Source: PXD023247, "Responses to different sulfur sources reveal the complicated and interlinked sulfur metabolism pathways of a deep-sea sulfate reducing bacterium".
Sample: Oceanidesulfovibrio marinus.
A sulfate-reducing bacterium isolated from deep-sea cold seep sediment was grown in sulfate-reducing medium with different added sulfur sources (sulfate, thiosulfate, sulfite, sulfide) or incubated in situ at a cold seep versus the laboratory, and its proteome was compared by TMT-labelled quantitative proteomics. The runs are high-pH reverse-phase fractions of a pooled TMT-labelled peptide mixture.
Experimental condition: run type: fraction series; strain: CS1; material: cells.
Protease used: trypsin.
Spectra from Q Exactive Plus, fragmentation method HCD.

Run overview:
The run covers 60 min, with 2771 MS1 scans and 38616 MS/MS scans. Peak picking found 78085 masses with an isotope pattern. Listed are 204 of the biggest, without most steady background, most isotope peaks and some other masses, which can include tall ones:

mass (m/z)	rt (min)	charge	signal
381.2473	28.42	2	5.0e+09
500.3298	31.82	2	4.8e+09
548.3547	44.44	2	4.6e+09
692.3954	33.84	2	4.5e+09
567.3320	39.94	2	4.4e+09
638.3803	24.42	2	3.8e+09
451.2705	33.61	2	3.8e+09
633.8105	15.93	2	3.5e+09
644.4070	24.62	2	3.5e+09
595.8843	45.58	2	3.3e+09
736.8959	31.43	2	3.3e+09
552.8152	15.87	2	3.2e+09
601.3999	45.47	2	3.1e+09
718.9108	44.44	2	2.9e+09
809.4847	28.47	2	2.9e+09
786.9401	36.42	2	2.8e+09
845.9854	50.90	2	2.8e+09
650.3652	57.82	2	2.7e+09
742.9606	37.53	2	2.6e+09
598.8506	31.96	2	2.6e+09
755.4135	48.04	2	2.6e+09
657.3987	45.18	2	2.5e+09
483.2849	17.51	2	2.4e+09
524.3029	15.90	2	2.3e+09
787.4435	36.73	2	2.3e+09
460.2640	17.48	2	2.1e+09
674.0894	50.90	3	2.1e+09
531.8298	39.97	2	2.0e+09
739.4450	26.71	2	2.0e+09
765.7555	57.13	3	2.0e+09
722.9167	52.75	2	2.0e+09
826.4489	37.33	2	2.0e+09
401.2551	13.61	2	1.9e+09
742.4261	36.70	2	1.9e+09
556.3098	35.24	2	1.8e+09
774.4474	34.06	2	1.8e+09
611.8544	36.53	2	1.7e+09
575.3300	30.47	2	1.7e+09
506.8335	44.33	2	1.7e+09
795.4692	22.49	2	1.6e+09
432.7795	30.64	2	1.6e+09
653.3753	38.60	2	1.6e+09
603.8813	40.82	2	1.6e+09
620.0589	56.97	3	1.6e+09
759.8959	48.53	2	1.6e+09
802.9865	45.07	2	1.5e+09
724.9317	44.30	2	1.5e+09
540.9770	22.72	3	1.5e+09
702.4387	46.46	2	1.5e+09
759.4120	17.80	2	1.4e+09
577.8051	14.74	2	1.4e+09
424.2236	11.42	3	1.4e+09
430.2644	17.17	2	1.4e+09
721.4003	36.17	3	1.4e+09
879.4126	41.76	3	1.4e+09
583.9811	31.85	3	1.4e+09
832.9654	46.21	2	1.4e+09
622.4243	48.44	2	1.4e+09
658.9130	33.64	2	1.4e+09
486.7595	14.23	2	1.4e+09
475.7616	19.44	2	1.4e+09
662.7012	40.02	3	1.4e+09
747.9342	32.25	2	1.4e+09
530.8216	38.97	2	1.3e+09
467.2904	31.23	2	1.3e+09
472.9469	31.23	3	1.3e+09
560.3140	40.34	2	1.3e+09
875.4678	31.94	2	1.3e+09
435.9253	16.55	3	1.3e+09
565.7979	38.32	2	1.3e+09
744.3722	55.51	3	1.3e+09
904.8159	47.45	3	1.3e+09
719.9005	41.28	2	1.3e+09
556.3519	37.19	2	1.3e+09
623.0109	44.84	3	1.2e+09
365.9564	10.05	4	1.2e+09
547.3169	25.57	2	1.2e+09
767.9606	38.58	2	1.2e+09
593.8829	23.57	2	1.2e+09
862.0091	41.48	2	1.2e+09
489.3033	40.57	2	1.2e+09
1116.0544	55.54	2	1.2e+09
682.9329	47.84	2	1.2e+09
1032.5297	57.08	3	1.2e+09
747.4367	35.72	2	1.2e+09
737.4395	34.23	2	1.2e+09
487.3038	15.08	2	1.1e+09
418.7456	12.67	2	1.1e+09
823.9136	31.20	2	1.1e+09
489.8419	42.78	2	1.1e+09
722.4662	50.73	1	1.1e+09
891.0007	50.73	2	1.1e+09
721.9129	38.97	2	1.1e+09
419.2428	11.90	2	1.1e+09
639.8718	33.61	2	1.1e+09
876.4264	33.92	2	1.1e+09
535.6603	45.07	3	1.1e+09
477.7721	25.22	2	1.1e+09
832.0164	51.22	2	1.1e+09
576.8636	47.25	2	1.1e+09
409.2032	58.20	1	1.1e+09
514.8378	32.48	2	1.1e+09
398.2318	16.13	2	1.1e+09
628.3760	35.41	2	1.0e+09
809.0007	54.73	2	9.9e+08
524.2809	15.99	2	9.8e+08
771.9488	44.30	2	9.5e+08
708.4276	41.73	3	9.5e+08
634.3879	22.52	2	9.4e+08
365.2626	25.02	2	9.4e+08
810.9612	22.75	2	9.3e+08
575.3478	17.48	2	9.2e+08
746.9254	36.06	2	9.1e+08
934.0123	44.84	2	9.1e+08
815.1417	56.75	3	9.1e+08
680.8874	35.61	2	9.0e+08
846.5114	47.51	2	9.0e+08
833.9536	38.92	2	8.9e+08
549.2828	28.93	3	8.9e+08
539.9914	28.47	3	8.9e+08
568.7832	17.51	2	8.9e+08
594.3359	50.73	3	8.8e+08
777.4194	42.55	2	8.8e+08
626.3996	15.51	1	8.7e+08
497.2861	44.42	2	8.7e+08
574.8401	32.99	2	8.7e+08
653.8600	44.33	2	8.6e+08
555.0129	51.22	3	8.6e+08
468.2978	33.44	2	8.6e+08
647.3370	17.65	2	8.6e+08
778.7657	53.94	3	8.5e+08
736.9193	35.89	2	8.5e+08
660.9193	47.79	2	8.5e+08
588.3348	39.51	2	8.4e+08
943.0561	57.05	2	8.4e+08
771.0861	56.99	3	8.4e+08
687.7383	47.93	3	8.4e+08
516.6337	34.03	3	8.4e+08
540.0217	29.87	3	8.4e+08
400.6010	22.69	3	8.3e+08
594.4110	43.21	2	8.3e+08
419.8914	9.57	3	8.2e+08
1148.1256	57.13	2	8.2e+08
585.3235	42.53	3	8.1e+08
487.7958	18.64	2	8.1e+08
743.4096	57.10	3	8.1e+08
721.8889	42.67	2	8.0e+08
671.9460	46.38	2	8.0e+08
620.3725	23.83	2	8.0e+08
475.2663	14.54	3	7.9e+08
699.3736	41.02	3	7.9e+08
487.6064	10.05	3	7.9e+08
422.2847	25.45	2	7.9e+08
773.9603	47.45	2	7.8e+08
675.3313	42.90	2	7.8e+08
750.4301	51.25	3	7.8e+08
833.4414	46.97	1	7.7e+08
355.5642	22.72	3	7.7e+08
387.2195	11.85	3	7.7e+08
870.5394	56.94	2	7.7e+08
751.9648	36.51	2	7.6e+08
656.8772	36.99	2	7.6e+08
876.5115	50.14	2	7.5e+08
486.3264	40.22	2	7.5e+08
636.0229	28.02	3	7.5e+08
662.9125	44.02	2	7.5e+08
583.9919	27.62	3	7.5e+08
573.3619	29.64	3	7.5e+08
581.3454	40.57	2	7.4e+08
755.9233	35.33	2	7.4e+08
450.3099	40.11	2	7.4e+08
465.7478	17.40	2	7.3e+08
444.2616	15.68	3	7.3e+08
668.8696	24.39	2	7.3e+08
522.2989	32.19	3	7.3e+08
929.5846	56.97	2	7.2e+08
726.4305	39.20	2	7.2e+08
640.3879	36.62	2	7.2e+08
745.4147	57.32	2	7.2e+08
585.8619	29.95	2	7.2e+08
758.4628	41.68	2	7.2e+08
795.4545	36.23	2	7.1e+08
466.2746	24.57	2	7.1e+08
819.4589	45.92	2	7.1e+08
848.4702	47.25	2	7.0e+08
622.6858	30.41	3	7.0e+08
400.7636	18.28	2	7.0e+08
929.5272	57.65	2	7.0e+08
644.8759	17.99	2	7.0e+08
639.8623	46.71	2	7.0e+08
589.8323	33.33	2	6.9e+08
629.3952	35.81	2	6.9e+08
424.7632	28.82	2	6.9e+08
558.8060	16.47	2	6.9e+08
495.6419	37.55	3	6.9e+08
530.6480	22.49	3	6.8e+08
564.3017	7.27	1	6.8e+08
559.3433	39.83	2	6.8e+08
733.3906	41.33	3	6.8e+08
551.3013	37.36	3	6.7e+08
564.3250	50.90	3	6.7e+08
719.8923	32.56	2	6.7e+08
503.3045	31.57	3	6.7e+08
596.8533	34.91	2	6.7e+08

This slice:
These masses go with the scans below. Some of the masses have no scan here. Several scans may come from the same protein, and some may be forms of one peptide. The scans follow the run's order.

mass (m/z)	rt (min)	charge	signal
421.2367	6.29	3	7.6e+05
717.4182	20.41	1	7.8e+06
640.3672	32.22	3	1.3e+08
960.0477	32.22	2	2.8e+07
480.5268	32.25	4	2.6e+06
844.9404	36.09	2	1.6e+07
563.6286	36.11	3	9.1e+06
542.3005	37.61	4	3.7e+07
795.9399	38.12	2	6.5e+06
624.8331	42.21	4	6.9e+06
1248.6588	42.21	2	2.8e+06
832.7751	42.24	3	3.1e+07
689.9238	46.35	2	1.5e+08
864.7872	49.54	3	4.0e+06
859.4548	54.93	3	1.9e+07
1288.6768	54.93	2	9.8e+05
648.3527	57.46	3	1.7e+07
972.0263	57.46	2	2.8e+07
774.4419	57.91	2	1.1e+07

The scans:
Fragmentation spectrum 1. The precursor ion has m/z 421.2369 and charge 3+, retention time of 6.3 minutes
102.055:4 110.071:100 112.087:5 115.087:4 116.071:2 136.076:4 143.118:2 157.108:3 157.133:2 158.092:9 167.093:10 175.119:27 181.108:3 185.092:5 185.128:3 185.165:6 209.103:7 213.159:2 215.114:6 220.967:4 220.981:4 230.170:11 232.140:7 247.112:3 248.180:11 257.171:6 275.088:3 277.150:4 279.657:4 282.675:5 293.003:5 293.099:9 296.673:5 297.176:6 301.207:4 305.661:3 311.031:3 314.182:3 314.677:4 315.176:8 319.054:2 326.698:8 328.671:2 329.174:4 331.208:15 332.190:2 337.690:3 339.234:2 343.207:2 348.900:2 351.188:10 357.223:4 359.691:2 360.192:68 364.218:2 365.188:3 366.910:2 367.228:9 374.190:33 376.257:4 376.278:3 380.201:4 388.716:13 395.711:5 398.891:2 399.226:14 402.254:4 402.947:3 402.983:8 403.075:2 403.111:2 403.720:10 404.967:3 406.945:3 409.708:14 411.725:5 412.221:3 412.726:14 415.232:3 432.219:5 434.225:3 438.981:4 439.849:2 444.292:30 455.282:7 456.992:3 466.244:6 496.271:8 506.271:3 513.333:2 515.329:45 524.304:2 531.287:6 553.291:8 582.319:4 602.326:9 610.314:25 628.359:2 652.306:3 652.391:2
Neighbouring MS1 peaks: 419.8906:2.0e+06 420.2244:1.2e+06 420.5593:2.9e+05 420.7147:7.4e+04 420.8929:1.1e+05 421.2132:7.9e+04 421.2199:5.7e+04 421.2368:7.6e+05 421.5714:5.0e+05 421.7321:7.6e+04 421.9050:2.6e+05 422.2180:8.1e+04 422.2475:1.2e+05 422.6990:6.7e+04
Peak assignments:
175.119	y1+
232.140	y2+
331.208	y3+
444.292	y4+
515.329	y5+
652.391	y6+
326.698	y6++
367.228	b1+
496.271	b2+
553.291	b3+
277.150	b3++
610.314	b4+
305.661	b4++
374.190	b5++
409.708	b6++
157.108	y1-H2O+
158.092	y1-NH3+
215.114	y2-NH3+
314.182	y3-NH3+
365.188	b5-H2O++
339.234	a1+
582.319	a4+
415.232	precursor-H2O+++
157.133	internal AL-CO
181.108	internal HA-CO
185.128	internal AL
185.165	internal LV-CO
209.103	internal HA
213.159	internal LV
102.055	immonium E
110.071	immonium H
112.087	immonium R-NH3
230.170	whole tag
Call: (tmt)-HEGGHALVGR
Confidence: very strong, 99%

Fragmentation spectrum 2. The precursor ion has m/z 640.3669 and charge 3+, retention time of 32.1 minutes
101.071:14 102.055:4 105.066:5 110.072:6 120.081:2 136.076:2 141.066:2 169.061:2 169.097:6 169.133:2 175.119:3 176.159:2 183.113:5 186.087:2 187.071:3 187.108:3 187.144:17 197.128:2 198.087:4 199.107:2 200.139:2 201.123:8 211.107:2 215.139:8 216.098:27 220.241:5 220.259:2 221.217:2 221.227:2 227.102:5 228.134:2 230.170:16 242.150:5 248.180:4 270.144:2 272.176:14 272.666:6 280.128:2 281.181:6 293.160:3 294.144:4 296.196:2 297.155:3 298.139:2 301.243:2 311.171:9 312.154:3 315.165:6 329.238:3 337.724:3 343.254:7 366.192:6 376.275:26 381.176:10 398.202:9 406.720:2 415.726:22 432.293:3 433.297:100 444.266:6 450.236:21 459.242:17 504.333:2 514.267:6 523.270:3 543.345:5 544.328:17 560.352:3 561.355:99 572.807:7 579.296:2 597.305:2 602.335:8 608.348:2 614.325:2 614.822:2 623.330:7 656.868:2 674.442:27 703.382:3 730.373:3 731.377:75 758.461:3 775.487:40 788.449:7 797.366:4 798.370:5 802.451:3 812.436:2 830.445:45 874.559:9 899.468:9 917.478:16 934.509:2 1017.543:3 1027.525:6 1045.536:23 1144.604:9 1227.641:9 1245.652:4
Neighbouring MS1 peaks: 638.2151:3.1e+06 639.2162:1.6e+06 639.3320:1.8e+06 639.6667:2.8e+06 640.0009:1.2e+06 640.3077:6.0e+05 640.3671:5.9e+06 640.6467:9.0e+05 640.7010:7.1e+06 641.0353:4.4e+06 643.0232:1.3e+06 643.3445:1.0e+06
Peak assignments:
376.275	y1+
433.297	y2+
561.355	y3+
281.181	y3++
674.442	y4+
337.724	y4++
775.487	y5+
874.559	y6+
329.238	b1+
444.266	b2+
602.335	b4+
731.377	b5+
830.445	b6+
917.478	b7+
1045.536	b8+
1144.604	b9+
1245.652	b10+
543.345	y3-H2O+
544.328	y3-NH3+
272.666	y3-NH3++
758.461	y5-NH3+
812.436	b6-H2O+
899.468	b7-H2O+
1027.525	b8-H2O+
1227.641	b10-H2O+
301.243	a1+
703.382	a5+
802.451	a6+
1017.543	a8+
169.061	internal GE-H2O
169.097	internal VS-H2O
183.113	internal VT-H2O
186.087	internal QG
187.071	internal GE
187.108	internal VS
187.144	internal TI-CO
197.128	internal TI-H2O
198.087	internal SQ-H2O
200.139	internal QV-CO
201.123	internal VT
215.139	internal TI
216.098	internal SQ
228.134	internal QV
242.150	internal IQ
297.155	internal VSQ-H2O
315.165	internal VSQ
101.071	immonium Q
102.055	immonium E
230.170	whole tag
Call: (tmt)-VDTGEVSQVTIQGK(tmt)
Confidence: very strong, 99%

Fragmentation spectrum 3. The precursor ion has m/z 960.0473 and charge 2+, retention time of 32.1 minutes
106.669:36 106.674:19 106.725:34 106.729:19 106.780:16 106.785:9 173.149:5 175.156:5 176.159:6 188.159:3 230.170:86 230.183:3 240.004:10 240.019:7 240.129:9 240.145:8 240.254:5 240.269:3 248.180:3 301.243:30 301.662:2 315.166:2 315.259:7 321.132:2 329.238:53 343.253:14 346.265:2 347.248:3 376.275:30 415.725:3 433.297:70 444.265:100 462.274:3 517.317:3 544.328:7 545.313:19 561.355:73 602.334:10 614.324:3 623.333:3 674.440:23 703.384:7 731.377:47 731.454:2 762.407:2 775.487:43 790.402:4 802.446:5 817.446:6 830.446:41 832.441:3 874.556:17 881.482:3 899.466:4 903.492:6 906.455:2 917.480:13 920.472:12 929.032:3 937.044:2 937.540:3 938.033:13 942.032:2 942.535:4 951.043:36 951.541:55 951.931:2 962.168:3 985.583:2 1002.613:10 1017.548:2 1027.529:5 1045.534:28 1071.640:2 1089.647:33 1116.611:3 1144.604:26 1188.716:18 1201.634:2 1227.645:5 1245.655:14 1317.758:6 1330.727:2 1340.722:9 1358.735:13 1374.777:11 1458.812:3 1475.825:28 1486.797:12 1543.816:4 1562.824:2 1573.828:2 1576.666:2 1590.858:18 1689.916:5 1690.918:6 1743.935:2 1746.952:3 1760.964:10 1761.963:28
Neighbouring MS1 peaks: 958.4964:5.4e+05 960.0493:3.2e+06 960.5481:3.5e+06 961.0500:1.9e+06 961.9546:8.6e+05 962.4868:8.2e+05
Same neutral mass as scan 2, in a different charge state and at about the same time. Shared peaks include that scan's b9+, b10+, y1+, y2+, y3+, y4+, y5+ and y6+.
Peak assignments:
376.275	y1+
433.297	y2+
561.355	y3+
674.440	y4+
775.487	y5+
874.556	y6+
1002.613	y7+
1089.647	y8+
1188.716	y9+
1317.758	y10+
1374.777	y11+
1475.825	y12+
1590.858	y13+
329.238	b1+
444.265	b2+
545.313	b3+
602.334	b4+
731.377	b5+
830.446	b6+
917.480	b7+
1045.534	b8+
1144.604	b9+
1245.655	b10+
1358.735	b11+
1486.797	b12+
1543.816	b13+
544.328	y3-NH3+
985.583	y7-NH3+
1071.640	y8-H2O+
1458.812	y12-NH3+
1573.828	y13-NH3+
899.466	b7-H2O+
1027.529	b8-H2O+
1227.645	b10-H2O+
1340.722	b11-H2O+
301.243	a1+
517.317	a3+
703.384	a5+
802.446	a6+
1116.611	a9+
951.043	precursor-H2O++
951.541	precursor-NH3++
315.166	internal VSQ
230.170	whole tag
Call: (tmt)-VDTGEVSQVTIQGK(tmt)
Confidence: very strong, 99%

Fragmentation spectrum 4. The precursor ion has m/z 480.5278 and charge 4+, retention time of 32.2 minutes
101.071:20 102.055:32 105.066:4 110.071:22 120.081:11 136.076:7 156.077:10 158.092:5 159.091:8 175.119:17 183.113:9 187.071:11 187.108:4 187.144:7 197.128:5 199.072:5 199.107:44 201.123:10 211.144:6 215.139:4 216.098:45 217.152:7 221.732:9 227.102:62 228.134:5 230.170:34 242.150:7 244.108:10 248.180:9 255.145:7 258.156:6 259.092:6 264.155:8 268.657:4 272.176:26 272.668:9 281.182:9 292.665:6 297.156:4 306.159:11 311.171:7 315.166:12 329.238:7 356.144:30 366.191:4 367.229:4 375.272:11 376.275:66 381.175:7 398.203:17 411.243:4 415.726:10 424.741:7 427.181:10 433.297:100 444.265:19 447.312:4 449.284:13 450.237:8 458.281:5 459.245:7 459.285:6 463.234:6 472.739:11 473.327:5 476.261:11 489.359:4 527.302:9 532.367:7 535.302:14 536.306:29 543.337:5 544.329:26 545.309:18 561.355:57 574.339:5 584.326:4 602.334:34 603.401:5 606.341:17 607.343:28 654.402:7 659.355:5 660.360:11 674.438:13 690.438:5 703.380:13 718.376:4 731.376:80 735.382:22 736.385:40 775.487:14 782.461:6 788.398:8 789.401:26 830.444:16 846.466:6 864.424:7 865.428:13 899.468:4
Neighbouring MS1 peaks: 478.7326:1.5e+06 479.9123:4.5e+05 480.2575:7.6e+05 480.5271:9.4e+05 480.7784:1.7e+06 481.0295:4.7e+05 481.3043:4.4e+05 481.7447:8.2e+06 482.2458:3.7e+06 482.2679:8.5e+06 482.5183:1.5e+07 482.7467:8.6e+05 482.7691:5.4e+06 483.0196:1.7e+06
The same neutral mass as scan 3, in a different charge state and at about the same time. Shared peaks include scan 3's b4+, b5+, b6+, y1+, y2+, y3+, y4+ and y5+.
Peak assignments:
376.275	y1+
433.297	y2+
217.152	y2++
561.355	y3+
281.182	y3++
674.438	y4+
775.487	y5+
329.238	b1+
444.265	b2+
545.309	b3+
602.334	b4+
731.376	b5+
830.444	b6+
544.329	y3-NH3+
272.668	y3-NH3++
527.302	b3-H2O+
584.326	b4-H2O+
899.468	b7-H2O+
574.339	a4+
703.380	a5+
297.156	internal VSQ-H2O
315.166	internal VSQ
101.071	immonium Q
102.055	immonium E
230.170	whole tag
Call: (tmt)-VDTGEVSQVTIQGK(tmt)
Confidence: very strong, 99%

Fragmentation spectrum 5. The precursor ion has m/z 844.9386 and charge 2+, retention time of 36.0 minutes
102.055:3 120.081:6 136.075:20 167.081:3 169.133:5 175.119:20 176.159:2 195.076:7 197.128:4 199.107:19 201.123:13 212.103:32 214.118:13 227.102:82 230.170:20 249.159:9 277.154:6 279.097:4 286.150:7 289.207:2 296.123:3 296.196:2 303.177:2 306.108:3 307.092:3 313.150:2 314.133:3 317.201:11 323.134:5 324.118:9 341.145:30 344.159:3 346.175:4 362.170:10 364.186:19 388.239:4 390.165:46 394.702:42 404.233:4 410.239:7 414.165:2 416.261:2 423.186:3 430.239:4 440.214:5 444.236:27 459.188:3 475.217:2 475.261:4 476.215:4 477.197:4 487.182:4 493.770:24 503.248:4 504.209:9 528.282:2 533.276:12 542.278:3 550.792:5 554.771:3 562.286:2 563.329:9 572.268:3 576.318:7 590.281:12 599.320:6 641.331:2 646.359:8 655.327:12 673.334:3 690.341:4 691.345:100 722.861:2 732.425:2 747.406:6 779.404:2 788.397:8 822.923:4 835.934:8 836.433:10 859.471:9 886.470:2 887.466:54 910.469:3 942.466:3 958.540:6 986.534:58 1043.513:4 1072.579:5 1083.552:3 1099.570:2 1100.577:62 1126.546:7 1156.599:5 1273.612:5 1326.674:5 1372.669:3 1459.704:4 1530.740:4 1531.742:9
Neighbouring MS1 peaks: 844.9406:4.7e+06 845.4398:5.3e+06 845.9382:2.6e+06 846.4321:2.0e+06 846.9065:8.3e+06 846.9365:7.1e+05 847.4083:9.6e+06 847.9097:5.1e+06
Peak assignments:
175.119	y1+
303.177	y2+
416.261	y3+
563.329	y4+
779.404	y6+
942.466	y7+
1043.513	y8+
1156.599	y9+
1372.669	y11+
317.201	b1+
404.233	b2+
533.276	b3+
646.359	b4+
747.406	b5+
910.469	b6+
1126.546	b8+
1273.612	b9+
286.150	y2-NH3+
289.207	a1+
835.934	precursor-H2O++
102.055	immonium E
120.081	immonium F
136.075	immonium Y
230.170	whole tag
836.433	precursor-H2O++ isotope
Call: (tmt)-SSELTYSEFIQR
Confidence: strong, 90%

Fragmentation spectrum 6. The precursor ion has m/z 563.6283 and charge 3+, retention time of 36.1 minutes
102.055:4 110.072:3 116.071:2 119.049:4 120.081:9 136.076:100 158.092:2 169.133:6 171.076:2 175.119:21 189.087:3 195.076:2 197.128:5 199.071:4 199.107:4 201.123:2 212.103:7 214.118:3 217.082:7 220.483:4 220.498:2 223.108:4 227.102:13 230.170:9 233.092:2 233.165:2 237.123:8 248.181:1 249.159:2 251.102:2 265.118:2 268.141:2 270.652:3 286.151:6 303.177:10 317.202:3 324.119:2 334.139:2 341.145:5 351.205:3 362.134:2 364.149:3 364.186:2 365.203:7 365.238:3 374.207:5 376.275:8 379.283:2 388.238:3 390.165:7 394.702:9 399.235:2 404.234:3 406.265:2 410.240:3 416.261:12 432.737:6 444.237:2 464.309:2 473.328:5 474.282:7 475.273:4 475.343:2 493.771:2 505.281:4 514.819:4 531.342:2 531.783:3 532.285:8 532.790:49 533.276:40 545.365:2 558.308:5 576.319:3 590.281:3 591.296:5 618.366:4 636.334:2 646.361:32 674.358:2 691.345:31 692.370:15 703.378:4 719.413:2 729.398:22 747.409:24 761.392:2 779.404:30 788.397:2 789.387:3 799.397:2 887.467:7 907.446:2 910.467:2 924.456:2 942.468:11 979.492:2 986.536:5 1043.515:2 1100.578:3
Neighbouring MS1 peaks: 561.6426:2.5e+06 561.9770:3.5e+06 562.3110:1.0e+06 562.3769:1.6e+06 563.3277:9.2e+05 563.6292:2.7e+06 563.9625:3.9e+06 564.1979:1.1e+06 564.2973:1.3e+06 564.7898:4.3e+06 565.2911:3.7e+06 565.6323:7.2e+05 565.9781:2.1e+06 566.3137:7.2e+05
The same neutral mass as scan 5, at another charge and at about the same time. Shared peaks include scan 5's b5+, b6+, y1+, y2+, y3+, y6+, y7+ and y8+.
Peak assignments:
175.119	y1+
303.177	y2+
416.261	y3+
692.370	y5+
779.404	y6+
942.468	y7+
1043.515	y8+
317.202	b1+
404.234	b2+
533.276	b3+
646.361	b4+
747.409	b5+
910.467	b6+
158.092	y1-NH3+
286.151	y2-NH3+
399.235	y3-NH3+
674.358	y5-H2O+
761.392	y6-H2O+
924.456	y7-H2O+
729.398	b5-H2O+
979.492	b7-H2O+
505.281	a3+
618.366	a4+
719.413	a5+
189.087	internal SE-CO
199.071	internal SE-H2O
217.082	internal SE
223.108	internal YS-CO
233.092	internal YS-H2O
237.123	internal TY-CO
251.102	internal YS
265.118	internal TY
364.149	internal SEF
102.055	immonium E
120.081	immonium F
136.076	immonium Y
230.170	whole tag
Call: (tmt)-SSELTYSEFIQR
Confidence: very strong, 99%

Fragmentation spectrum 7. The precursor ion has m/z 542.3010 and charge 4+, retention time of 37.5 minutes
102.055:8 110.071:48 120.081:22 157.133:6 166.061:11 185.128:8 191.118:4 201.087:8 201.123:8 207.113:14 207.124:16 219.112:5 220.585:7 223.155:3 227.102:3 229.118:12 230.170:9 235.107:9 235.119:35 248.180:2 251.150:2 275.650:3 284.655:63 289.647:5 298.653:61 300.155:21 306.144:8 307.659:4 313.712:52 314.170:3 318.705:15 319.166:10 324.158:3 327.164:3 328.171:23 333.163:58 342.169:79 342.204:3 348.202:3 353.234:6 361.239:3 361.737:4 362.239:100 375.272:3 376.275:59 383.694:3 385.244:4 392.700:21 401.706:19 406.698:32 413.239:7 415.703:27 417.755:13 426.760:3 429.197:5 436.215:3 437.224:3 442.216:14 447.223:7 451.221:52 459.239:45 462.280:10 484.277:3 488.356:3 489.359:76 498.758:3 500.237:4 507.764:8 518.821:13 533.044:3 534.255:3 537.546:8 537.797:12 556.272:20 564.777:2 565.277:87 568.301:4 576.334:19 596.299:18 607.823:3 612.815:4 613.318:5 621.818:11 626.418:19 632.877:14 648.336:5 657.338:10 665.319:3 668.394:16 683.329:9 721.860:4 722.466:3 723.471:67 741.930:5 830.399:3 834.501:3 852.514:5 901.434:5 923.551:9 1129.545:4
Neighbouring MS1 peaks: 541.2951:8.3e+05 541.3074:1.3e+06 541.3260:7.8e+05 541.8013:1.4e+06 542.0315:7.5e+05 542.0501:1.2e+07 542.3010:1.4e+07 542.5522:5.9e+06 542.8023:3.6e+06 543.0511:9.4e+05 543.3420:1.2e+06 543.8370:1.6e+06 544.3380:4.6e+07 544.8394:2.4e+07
Peak assignments:
376.275	y1+
489.359	y2+
626.418	y3+
313.712	y3++
723.471	y4+
362.239	y4++
852.514	y5+
426.760	y5++
923.551	y6+
462.280	y6++
518.821	y7++
576.334	y8++
632.877	y9++
668.394	y10++
741.930	y11++
459.239	b2+
596.299	b3+
298.653	b3++
683.329	b4+
342.169	b4++
830.399	b5+
415.703	b5++
901.434	b6+
451.221	b6++
507.764	b7++
1129.545	b8+
565.277	b8++
621.818	b9++
657.338	b10++
721.860	b11++
834.501	y5-H2O+
417.755	y5-H2O++
442.216	b2-NH3+
289.647	b3-H2O++
665.319	b4-H2O+
333.163	b4-H2O++
406.698	b5-H2O++
498.758	b7-H2O++
556.272	b8-H2O++
612.815	b9-H2O++
648.336	b10-H2O++
568.301	a3+
537.546	precursor-H2O++++
537.797	precursor-NH3++++
157.133	internal AL-CO
185.128	internal AL
191.118	internal FA-CO
201.087	internal AE
201.123	internal LD-CO
207.113	internal SF-CO
207.124	internal PH-CO
219.112	internal FA
223.155	internal HL-CO
227.102	internal EP
229.118	internal LD
235.107	internal SF
235.119	internal PH
251.150	internal HL
300.155	internal ALD
306.144	internal SFA
314.170	internal IAE
342.204	internal LDI
348.202	internal PHL
413.239	internal ALDI
429.197	internal DIAE
447.223	internal FALD
102.055	immonium E
110.071	immonium H
120.081	immonium F
230.170	whole tag
613.318	b9-H2O++ isotope
Call: (tmt)-NDHSFALDIAEPHLK(tmt) at M+1
Confidence: very strong, 99%

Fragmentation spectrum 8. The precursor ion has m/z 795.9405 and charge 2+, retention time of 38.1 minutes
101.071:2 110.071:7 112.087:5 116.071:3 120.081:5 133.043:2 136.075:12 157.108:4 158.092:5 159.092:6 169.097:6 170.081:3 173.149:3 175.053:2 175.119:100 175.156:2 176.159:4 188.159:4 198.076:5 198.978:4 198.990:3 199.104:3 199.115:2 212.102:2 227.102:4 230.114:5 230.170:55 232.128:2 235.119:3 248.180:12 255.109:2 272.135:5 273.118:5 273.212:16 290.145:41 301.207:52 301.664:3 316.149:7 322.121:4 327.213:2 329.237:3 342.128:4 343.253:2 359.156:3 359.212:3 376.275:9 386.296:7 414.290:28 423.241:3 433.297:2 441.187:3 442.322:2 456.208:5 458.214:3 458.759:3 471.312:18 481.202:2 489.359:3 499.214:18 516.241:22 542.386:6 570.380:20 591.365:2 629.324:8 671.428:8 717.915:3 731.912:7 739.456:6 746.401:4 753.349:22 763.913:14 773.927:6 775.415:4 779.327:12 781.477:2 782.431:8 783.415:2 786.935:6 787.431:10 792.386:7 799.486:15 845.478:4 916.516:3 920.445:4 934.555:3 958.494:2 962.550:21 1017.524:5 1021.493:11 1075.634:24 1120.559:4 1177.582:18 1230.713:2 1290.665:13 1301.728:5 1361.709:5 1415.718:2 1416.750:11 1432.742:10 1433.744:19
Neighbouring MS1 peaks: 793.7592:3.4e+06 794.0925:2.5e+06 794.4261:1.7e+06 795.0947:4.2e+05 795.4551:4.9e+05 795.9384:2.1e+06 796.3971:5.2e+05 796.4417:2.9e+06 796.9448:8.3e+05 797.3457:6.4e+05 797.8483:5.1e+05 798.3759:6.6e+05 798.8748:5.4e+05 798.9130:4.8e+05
Peak assignments:
175.119	y1+
290.145	y2+
516.241	y4+
629.324	y5+
792.386	y6+
920.445	y7+
1021.493	y8+
1120.559	y9+
1177.582	y10+
1290.665	y11+
301.207	b1+
414.290	b2+
471.312	b3+
570.380	b4+
671.428	b5+
799.486	b6+
962.550	b7+
1075.634	b8+
1301.728	b10+
1416.750	b11+
157.108	y1-H2O+
158.092	y1-NH3+
272.135	y2-H2O+
273.118	y2-NH3+
499.214	y4-NH3+
781.477	b6-H2O+
273.212	a1+
386.296	a2+
542.386	a4+
934.555	a7+
786.935	precursor-H2O++
212.102	internal TQ-H2O
227.102	internal PE
230.114	internal TQ
342.128	internal PED
101.071	immonium Q
112.087	immonium R-NH3
136.075	immonium Y
230.170	whole tag
787.431	precursor-H2O++ isotope
Call: (tmt)-ALGVTQYLPEDR
Confidence: very strong, 99%

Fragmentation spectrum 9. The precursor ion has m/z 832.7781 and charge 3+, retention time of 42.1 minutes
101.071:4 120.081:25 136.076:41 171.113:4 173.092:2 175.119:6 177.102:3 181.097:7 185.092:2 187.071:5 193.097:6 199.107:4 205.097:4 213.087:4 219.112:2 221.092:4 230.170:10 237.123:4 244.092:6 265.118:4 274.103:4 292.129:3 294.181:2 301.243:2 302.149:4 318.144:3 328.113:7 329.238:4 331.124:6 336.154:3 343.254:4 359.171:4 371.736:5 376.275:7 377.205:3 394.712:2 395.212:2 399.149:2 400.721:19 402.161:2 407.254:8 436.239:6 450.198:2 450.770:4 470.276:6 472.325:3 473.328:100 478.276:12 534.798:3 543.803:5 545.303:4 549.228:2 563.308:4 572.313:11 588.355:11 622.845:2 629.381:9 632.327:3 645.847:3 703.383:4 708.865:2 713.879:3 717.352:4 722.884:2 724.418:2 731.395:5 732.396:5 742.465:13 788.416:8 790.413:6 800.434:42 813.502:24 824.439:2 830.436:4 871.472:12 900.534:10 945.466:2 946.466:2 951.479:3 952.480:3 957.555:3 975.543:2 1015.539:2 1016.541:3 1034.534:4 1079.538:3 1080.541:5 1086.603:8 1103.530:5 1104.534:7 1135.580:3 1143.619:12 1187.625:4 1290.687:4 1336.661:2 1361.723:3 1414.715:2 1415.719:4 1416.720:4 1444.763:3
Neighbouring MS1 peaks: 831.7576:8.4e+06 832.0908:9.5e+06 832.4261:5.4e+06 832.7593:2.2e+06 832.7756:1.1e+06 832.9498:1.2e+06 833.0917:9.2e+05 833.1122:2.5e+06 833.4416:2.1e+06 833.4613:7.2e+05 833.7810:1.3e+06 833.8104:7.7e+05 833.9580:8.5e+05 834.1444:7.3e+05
Peak assignments:
376.275	y1+
473.328	y2+
588.355	y3+
703.383	y4+
800.434	y5+
400.721	y5++
871.472	y6+
436.239	y6++
1034.534	y7+
1135.580	y8+
343.254	b1+
629.381	b4+
742.465	b5+
813.502	b6+
900.534	b7+
957.555	b8+
1086.603	b9+
1143.619	b10+
1290.687	b11+
1361.723	b12+
1336.661	y10-NH3+
1444.763	b13-H2O+
173.092	internal AT
177.102	internal GF-CO
185.092	internal PD-CO
187.071	internal GE
205.097	internal GF
213.087	internal PD
219.112	internal FA
237.123	internal TY-CO
244.092	internal GEG
265.118	internal TY
274.103	internal SGE
318.144	internal ATY-H2O
328.113	internal PDD
331.124	internal SGEG
336.154	internal ATY
399.149	internal APDD
101.071	immonium Q
120.081	immonium F
136.076	immonium Y
230.170	whole tag
Call: (tmt)-ITGQLASGEGFATYAPDDPK(tmt)
Confidence: strong, 90%
Apparently also in the isolation window: (tmt)-M(ox)PSAVGYQPTLGTDLGDLQER, 3+, precursor 831.76. Ions: y1+ 175.119, y4+ 545.303, b4+ 632.327, y6+ 717.352, b5+ 731.395, b6+ 788.416, y7+ 830.436, y8+ 945.466, b7+ 951.479, b8+ 1079.538, y10+ 1103.530, y13+ 1414.715

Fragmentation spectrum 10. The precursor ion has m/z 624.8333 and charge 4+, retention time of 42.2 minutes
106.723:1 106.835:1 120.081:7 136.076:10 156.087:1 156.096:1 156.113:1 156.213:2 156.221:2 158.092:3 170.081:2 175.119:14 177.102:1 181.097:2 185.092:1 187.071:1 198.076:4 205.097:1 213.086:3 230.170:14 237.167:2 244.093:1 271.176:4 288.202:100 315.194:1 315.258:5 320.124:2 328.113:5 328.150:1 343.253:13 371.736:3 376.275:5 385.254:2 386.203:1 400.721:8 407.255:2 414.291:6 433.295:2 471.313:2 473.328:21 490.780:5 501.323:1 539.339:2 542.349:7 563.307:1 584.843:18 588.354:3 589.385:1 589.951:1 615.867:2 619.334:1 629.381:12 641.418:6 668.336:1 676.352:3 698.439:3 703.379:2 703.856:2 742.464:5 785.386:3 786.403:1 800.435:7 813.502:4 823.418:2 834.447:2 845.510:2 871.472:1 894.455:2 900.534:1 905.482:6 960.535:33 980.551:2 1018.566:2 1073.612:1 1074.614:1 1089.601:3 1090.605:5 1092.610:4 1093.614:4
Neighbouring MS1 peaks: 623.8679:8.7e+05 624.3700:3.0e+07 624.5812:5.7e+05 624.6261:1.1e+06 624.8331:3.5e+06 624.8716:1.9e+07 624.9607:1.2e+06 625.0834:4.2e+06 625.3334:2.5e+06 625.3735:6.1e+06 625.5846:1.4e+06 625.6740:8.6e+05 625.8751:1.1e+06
Same neutral mass as scan 9, in a different charge state and at about the same time. Recurring here: that scan's b7+, y1+, y2+, y3+, y4+, y5+, y5++ and y6+.
Peak assignments:
376.275	y1+
473.328	y2+
237.167	y2++
588.354	y3+
703.379	y4+
800.435	y5+
400.721	y5++
871.472	y6+
343.253	b1+
501.323	b3+
629.381	b4+
742.464	b5+
813.502	b6+
900.534	b7+
668.336	y10-H2O++
315.258	a1+
244.093	internal GEG
328.113	internal PDD
120.081	immonium F
136.076	immonium Y
230.170	whole tag
Call: (tmt)-ITGQLASGEGFATYAPDDPK(tmt)
Confidence: very strong, 99%

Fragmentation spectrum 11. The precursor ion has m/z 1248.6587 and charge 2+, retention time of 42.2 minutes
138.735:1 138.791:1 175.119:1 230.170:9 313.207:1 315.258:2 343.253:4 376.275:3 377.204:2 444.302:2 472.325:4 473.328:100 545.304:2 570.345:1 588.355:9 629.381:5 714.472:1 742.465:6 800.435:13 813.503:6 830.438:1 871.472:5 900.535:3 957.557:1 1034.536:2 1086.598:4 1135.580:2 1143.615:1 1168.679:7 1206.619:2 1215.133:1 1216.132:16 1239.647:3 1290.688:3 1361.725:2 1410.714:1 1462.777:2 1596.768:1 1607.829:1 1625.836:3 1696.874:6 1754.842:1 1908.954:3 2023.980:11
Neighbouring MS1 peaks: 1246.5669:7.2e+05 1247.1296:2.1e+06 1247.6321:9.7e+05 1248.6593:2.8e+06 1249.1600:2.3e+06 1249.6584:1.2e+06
The same neutral mass as scan 10, in a different charge state and at about the same time. The peaks in common include scan 10's b5+, b6+, b7+, y1+, y2+, y3+, y5+ and y6+.
Peak assignments:
376.275	y1+
473.328	y2+
588.355	y3+
800.435	y5+
871.472	y6+
1034.536	y7+
1135.580	y8+
1206.619	y9+
1410.714	y11+
1596.768	y13+
1754.842	y15+
343.253	b1+
444.302	b2+
629.381	b4+
742.465	b5+
813.503	b6+
900.535	b7+
957.557	b8+
1086.598	b9+
1143.615	b10+
1290.688	b11+
1361.725	b12+
1462.777	b13+
1625.836	b14+
1696.874	b15+
1908.954	b17+
2023.980	b18+
570.345	y3-H2O+
1607.829	b14-H2O+
315.258	a1+
714.472	a5+
1239.647	precursor-H2O++
230.170	whole tag
Call: (tmt)-ITGQLASGEGFATYAPDDPK(tmt)
Confidence: very strong, 99%

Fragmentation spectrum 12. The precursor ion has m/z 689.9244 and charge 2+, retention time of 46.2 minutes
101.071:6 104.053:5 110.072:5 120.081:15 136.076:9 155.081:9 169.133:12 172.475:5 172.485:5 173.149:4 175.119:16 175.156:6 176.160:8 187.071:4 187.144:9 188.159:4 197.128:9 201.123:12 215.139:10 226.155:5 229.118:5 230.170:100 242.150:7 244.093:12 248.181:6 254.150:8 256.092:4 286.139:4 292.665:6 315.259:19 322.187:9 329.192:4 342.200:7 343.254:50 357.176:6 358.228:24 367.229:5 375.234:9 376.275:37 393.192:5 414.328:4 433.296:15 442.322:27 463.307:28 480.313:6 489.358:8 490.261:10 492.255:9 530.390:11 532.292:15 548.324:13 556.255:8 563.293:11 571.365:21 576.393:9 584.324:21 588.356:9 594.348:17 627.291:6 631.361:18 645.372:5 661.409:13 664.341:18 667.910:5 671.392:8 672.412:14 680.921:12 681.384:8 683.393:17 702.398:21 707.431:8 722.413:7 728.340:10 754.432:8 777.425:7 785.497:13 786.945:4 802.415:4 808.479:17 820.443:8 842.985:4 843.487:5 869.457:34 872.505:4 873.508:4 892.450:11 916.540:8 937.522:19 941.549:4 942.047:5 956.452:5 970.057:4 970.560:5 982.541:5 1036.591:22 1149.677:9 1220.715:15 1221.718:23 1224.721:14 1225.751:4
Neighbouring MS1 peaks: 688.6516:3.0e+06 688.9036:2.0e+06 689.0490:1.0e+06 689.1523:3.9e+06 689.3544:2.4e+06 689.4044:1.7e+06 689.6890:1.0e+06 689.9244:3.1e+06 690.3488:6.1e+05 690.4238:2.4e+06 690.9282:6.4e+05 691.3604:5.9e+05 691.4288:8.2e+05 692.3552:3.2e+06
Peak assignments:
376.275	y1+
463.307	y2+
594.348	y3+
707.431	y4+
808.479	y5+
937.522	y6+
1036.591	y7+
343.254	b1+
442.322	b2+
571.365	b3+
672.412	b4+
785.497	b5+
916.540	b6+
315.259	a1+
414.328	a2+
680.921	precursor-H2O++
104.053	immonium M
230.170	whole tag
Call: (tmt)-LVETLMSK(tmt)
Confidence: very strong, 99%

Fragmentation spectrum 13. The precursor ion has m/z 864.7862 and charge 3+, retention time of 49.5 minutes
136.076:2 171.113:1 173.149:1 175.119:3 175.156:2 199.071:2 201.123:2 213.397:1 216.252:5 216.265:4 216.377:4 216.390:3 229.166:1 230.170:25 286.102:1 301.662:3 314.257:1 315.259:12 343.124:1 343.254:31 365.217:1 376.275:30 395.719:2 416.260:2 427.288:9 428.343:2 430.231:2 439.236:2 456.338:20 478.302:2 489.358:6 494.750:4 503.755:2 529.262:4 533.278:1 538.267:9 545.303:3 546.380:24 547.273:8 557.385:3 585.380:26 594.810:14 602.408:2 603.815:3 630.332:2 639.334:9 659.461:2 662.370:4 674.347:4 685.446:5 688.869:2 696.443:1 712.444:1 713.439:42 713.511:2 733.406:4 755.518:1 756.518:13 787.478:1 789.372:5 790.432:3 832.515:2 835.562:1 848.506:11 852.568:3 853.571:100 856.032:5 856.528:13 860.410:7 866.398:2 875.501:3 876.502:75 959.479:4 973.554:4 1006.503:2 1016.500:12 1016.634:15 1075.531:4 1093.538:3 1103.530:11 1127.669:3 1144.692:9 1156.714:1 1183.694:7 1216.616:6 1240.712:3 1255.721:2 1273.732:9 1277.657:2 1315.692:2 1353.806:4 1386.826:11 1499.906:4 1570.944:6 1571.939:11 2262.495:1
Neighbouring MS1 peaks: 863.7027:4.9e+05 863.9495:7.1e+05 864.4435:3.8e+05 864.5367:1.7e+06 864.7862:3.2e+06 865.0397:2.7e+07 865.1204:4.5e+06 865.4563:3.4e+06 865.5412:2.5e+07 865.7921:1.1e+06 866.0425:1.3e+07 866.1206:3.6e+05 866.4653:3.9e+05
Peak assignments:
175.119	y1+
416.260	y3+
545.303	y4+
674.347	y5+
789.372	y6+
860.410	y7+
959.479	y8+
1016.500	y9+
1103.530	y10+
1216.616	y11+
1315.692	y12+
662.370	b4+
733.406	b5+
790.432	b6+
1006.503	b8+
1093.538	b9+
1277.657	b11+
1075.531	b9-H2O+
230.170	whole tag
Call: (tmt)-TM(ox)LAAGSESLAVLSGVADEEQLR
Confidence: strong, 90%

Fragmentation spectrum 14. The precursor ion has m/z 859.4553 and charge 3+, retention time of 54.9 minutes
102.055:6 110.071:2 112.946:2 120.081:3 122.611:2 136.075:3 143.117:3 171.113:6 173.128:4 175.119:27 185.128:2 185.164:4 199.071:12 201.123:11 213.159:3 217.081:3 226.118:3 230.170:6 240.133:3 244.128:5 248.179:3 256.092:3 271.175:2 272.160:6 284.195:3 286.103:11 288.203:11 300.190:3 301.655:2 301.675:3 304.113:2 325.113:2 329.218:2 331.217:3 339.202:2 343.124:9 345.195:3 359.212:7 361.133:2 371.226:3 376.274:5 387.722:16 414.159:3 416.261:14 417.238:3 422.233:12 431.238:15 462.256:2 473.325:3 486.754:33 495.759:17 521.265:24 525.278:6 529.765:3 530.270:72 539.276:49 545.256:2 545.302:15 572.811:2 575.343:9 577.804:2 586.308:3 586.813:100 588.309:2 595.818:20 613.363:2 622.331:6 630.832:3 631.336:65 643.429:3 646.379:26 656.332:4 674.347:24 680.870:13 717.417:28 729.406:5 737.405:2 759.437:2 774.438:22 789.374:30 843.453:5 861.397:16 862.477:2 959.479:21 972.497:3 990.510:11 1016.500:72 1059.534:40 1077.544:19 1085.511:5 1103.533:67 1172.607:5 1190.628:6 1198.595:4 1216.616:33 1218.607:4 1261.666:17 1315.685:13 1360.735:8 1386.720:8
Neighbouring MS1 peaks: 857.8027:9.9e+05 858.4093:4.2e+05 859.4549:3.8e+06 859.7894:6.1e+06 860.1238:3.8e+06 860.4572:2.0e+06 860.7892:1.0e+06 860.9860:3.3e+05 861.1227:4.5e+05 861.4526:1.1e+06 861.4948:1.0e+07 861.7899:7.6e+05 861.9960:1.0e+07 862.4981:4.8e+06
Compared with scan 13, the neutral mass is about 15.99 Da lighter. Shared peaks include scan 13's y4+, y5+, y6+, y8+, y9+, y10+, y11+ and y12+. Shifted by that mass: scan 13's b4+ to 646.379, b5+ to 717.417, b6+ to 774.438, b8+ to 990.510, b9+ to 1077.544.
Peak assignments:
175.119	y1+
288.203	y2+
416.261	y3+
545.302	y4+
674.347	y5+
789.374	y6+
959.479	y8+
1016.500	y9+
1103.533	y10+
1216.616	y11+
1315.685	y12+
1386.720	y13+
331.217	b1+
462.256	b2+
575.343	b3+
646.379	b4+
717.417	b5+
774.438	b6+
990.510	b8+
1077.544	b9+
1190.628	b10+
1261.666	b11+
1360.735	b12+
271.175	y2-NH3+
656.332	y5-H2O+
1198.595	y11-H2O+
843.453	b7-H2O+
972.497	b8-H2O+
1059.534	b9-H2O+
1172.607	b10-H2O+
143.117	internal AV-CO
171.113	internal AV
173.128	internal SL-CO
185.128	internal LA
185.164	internal VL-CO
199.071	internal SE-H2O
201.123	internal SL
213.159	internal VL
217.081	internal SE
226.118	internal SGV-H2O
244.128	internal SGV
272.160	internal SLA
284.195	internal LAV
286.103	internal SES-H2O
300.190	internal VLS
304.113	internal SES
361.133	internal GSES
371.226	internal SLAV
102.055	immonium E
230.170	whole tag
Call: (tmt)-TMLAAGSESLAVLSGVADEEQLR
Confidence: very strong, 99%

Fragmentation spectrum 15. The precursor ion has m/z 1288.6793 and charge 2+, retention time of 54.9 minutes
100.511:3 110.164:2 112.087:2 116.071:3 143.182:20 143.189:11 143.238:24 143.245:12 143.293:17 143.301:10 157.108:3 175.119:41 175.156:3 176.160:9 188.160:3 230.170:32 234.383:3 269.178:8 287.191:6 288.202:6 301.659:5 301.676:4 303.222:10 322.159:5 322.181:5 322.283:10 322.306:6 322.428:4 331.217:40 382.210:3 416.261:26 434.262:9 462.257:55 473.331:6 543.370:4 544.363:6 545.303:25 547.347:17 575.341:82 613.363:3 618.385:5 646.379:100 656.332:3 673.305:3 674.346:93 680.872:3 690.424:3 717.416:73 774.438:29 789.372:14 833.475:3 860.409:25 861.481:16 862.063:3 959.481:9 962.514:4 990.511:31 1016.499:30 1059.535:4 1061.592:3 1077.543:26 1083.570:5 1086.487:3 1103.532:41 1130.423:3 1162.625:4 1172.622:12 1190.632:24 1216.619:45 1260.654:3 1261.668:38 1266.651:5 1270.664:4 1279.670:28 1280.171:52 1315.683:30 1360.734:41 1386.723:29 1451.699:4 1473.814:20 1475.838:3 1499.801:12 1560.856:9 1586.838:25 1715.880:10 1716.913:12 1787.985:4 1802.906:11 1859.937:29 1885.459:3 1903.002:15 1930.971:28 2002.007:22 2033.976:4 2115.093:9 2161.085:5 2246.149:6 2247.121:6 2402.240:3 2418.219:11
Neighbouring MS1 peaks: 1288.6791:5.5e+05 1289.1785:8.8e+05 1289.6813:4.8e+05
Same neutral mass as scan 14, at another charge and at about the same time. Shared peaks include scan 14's y5+, y6+, y8+, y9+, y10+, y11+, y12+ and y13+.
Peak assignments:
175.119	y1+
288.202	y2+
416.261	y3+
545.303	y4+
674.346	y5+
789.372	y6+
860.409	y7+
959.481	y8+
1016.499	y9+
1103.532	y10+
1216.619	y11+
1315.683	y12+
1386.723	y13+
1499.801	y14+
1586.838	y15+
1715.880	y16+
1802.906	y17+
1859.937	y18+
1930.971	y19+
2002.007	y20+
2115.093	y21+
2246.149	y22+
331.217	b1+
462.257	b2+
575.341	b3+
646.379	b4+
717.416	b5+
774.438	b6+
990.511	b8+
1077.543	b9+
1190.632	b10+
1261.668	b11+
1360.734	b12+
1473.814	b13+
1560.856	b14+
1787.985	b17+
1903.002	b18+
2161.085	b20+
2402.240	b22+
157.108	y1-H2O+
656.332	y5-H2O+
1059.535	b9-H2O+
1172.622	b10-H2O+
303.222	a1+
434.262	a2+
547.347	a3+
618.385	a4+
962.514	a8+
1162.625	a10+
1279.670	precursor-H2O++
1280.171	precursor-NH3++
112.087	immonium R-NH3
230.170	whole tag
Call: (tmt)-TMLAAGSESLAVLSGVADEEQLR
Confidence: very strong, 99%

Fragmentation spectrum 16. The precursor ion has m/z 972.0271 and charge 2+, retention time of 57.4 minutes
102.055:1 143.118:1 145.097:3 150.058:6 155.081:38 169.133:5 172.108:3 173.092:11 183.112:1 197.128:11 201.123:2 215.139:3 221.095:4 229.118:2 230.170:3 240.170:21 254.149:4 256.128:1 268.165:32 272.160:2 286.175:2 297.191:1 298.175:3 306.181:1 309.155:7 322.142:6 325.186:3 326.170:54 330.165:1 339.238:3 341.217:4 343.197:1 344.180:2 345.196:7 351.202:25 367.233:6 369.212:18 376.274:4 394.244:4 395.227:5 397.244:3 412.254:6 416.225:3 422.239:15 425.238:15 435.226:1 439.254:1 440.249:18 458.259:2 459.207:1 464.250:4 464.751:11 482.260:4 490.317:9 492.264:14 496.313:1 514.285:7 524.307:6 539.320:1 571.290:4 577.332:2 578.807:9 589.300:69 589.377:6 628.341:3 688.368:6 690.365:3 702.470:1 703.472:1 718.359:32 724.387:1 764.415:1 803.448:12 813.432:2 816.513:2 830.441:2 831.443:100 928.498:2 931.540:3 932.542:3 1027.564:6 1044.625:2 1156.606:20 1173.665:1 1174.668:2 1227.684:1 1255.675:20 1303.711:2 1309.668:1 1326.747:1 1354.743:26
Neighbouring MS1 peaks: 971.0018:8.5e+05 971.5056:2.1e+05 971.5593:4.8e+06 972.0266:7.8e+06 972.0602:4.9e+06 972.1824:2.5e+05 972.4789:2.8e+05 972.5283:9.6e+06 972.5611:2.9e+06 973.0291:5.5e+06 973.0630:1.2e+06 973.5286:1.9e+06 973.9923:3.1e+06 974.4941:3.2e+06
Peak assignments:
150.058	y1+
221.095	y2+
322.142	y3+
435.226	y4+
589.300	y6+
688.368	y7+
345.196	b1+
492.264	b2+
718.359	b4+
831.443	b5+
928.498	b6+
1027.564	b7+
1156.606	b8+
1255.675	b9+
1354.743	b10+
571.290	y6-H2O+
813.432	b5-H2O+
690.365	a4+
803.448	a5+
1227.684	a9+
1326.747	a10+
145.097	internal TA-CO
155.081	internal PG
169.133	internal PV-CO
173.092	internal TA
197.128	internal PV
201.123	internal VE-CO
215.139	internal IT
229.118	internal VE
254.149	internal VPG
268.165	internal PGI
272.160	internal GIT
286.175	internal ITA
326.170	internal PVE
343.197	internal GITA
367.233	internal VPGI
369.212	internal PGIT
425.238	internal PVEV
439.254	internal EIPV
440.249	internal PGITA
524.307	internal PVEVV
102.055	immonium E
230.170	whole tag
Call: (tmt)-DFPEIPVEVVPGITAM
Confidence: very strong, 98%

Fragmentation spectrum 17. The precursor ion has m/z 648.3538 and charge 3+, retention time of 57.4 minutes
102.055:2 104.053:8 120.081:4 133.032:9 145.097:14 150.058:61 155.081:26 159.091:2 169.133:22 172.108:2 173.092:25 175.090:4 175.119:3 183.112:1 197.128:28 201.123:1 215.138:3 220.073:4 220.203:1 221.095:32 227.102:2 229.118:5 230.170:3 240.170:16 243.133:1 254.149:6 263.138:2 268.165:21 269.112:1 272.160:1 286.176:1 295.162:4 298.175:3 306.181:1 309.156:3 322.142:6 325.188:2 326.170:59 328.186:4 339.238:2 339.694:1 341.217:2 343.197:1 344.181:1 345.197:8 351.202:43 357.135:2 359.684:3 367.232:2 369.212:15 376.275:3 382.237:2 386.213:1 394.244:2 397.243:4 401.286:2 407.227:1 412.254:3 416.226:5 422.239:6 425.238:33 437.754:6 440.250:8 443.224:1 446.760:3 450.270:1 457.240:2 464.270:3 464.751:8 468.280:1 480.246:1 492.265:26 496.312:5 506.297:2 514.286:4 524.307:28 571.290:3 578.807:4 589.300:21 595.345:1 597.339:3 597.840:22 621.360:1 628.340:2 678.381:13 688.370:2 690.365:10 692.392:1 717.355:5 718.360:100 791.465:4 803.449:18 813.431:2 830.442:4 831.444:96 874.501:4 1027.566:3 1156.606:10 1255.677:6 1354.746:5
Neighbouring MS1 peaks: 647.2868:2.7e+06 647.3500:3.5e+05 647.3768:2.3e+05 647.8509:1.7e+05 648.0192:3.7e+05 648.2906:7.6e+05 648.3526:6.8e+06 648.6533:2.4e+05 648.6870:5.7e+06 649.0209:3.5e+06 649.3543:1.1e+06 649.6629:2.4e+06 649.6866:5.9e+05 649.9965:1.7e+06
The same neutral mass as scan 16, in a different charge state and at about the same time. Shared peaks include scan 16's b8+, b9+, b10+, y1+, y2+, y3+, y6+ and y7+.
Peak assignments:
150.058	y1+
221.095	y2+
322.142	y3+
589.300	y6+
688.370	y7+
345.197	b1+
492.265	b2+
718.360	b4+
831.444	b5+
1027.566	b7+
1156.606	b8+
1255.677	b9+
1354.746	b10+
571.290	y6-H2O+
813.431	b5-H2O+
464.270	a2+
690.365	a4+
803.449	a5+
145.097	internal TA-CO
155.081	internal PG
169.133	internal PV-CO
173.092	internal TA
197.128	internal PV
201.123	internal VE-CO
215.138	internal IT
227.102	internal PE
229.118	internal VE
243.133	internal EI
254.149	internal VPG
268.165	internal PGI
272.160	internal GIT
286.176	internal ITA
326.170	internal PVE
328.186	internal VEV
343.197	internal GITA
367.232	internal VPGI
369.212	internal PGIT
425.238	internal PVEV
440.250	internal PGITA
524.307	internal PVEVV
621.360	internal PVEVVP
102.055	immonium E
104.053	immonium M
120.081	immonium F
230.170	whole tag
Call: (tmt)-DFPEIPVEVVPGITAM
Confidence: very strong, 99%

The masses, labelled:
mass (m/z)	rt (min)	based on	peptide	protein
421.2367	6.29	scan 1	(tmt)-HEGGHALVGR	ftsH
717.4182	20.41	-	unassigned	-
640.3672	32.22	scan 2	(tmt)-VDTGEVSQVTIQGK(tmt)	ftsH
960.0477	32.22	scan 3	(tmt)-VDTGEVSQVTIQGK(tmt)	ftsH
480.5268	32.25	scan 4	(tmt)-VDTGEVSQVTIQGK(tmt)	ftsH
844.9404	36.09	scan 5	(tmt)-SSELTYSEFIQR	ftsH
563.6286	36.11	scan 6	(tmt)-SSELTYSEFIQR	ftsH
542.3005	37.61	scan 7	(tmt)-NDHSFALDIAEPHLK(tmt) at M+1	cobI
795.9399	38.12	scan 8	(tmt)-ALGVTQYLPEDR	ftsH
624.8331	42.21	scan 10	(tmt)-ITGQLASGEGFATYAPDDPK(tmt)	ftsH
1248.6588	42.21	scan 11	(tmt)-ITGQLASGEGFATYAPDDPK(tmt)	ftsH
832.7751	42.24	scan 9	(tmt)-ITGQLASGEGFATYAPDDPK(tmt)	ftsH
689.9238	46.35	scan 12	(tmt)-LVETLMSK(tmt)	ftsH
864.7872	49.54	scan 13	(tmt)-TM(ox)LAAGSESLAVLSGVADEEQLR	cobI
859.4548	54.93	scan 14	(tmt)-TMLAAGSESLAVLSGVADEEQLR	cobI
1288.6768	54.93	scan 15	(tmt)-TMLAAGSESLAVLSGVADEEQLR	cobI
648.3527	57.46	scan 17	(tmt)-DFPEIPVEVVPGITAM	cobI
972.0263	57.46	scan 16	(tmt)-DFPEIPVEVVPGITAM	cobI
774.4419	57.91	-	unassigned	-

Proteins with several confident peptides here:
- Scans 1, 2, 3, 4, 5, 6, 8, 9, 10, 11 and 12: 6 peptides of ATP-dependent zinc metalloprotease FtsH (ftsH, A0ABX6NET4). These scans cover residues 32-57, 59-86, 415-424 and 443-454 of its 668 residues.
- Scans 7, 13, 14, 15, 16 and 17: 3 peptides of Precorrin-2 C(20)-methyltransferase (cobI, A0ABX6NEV3). These scans cover residues 41-55, 119-134 and 143-165 of its 236 residues.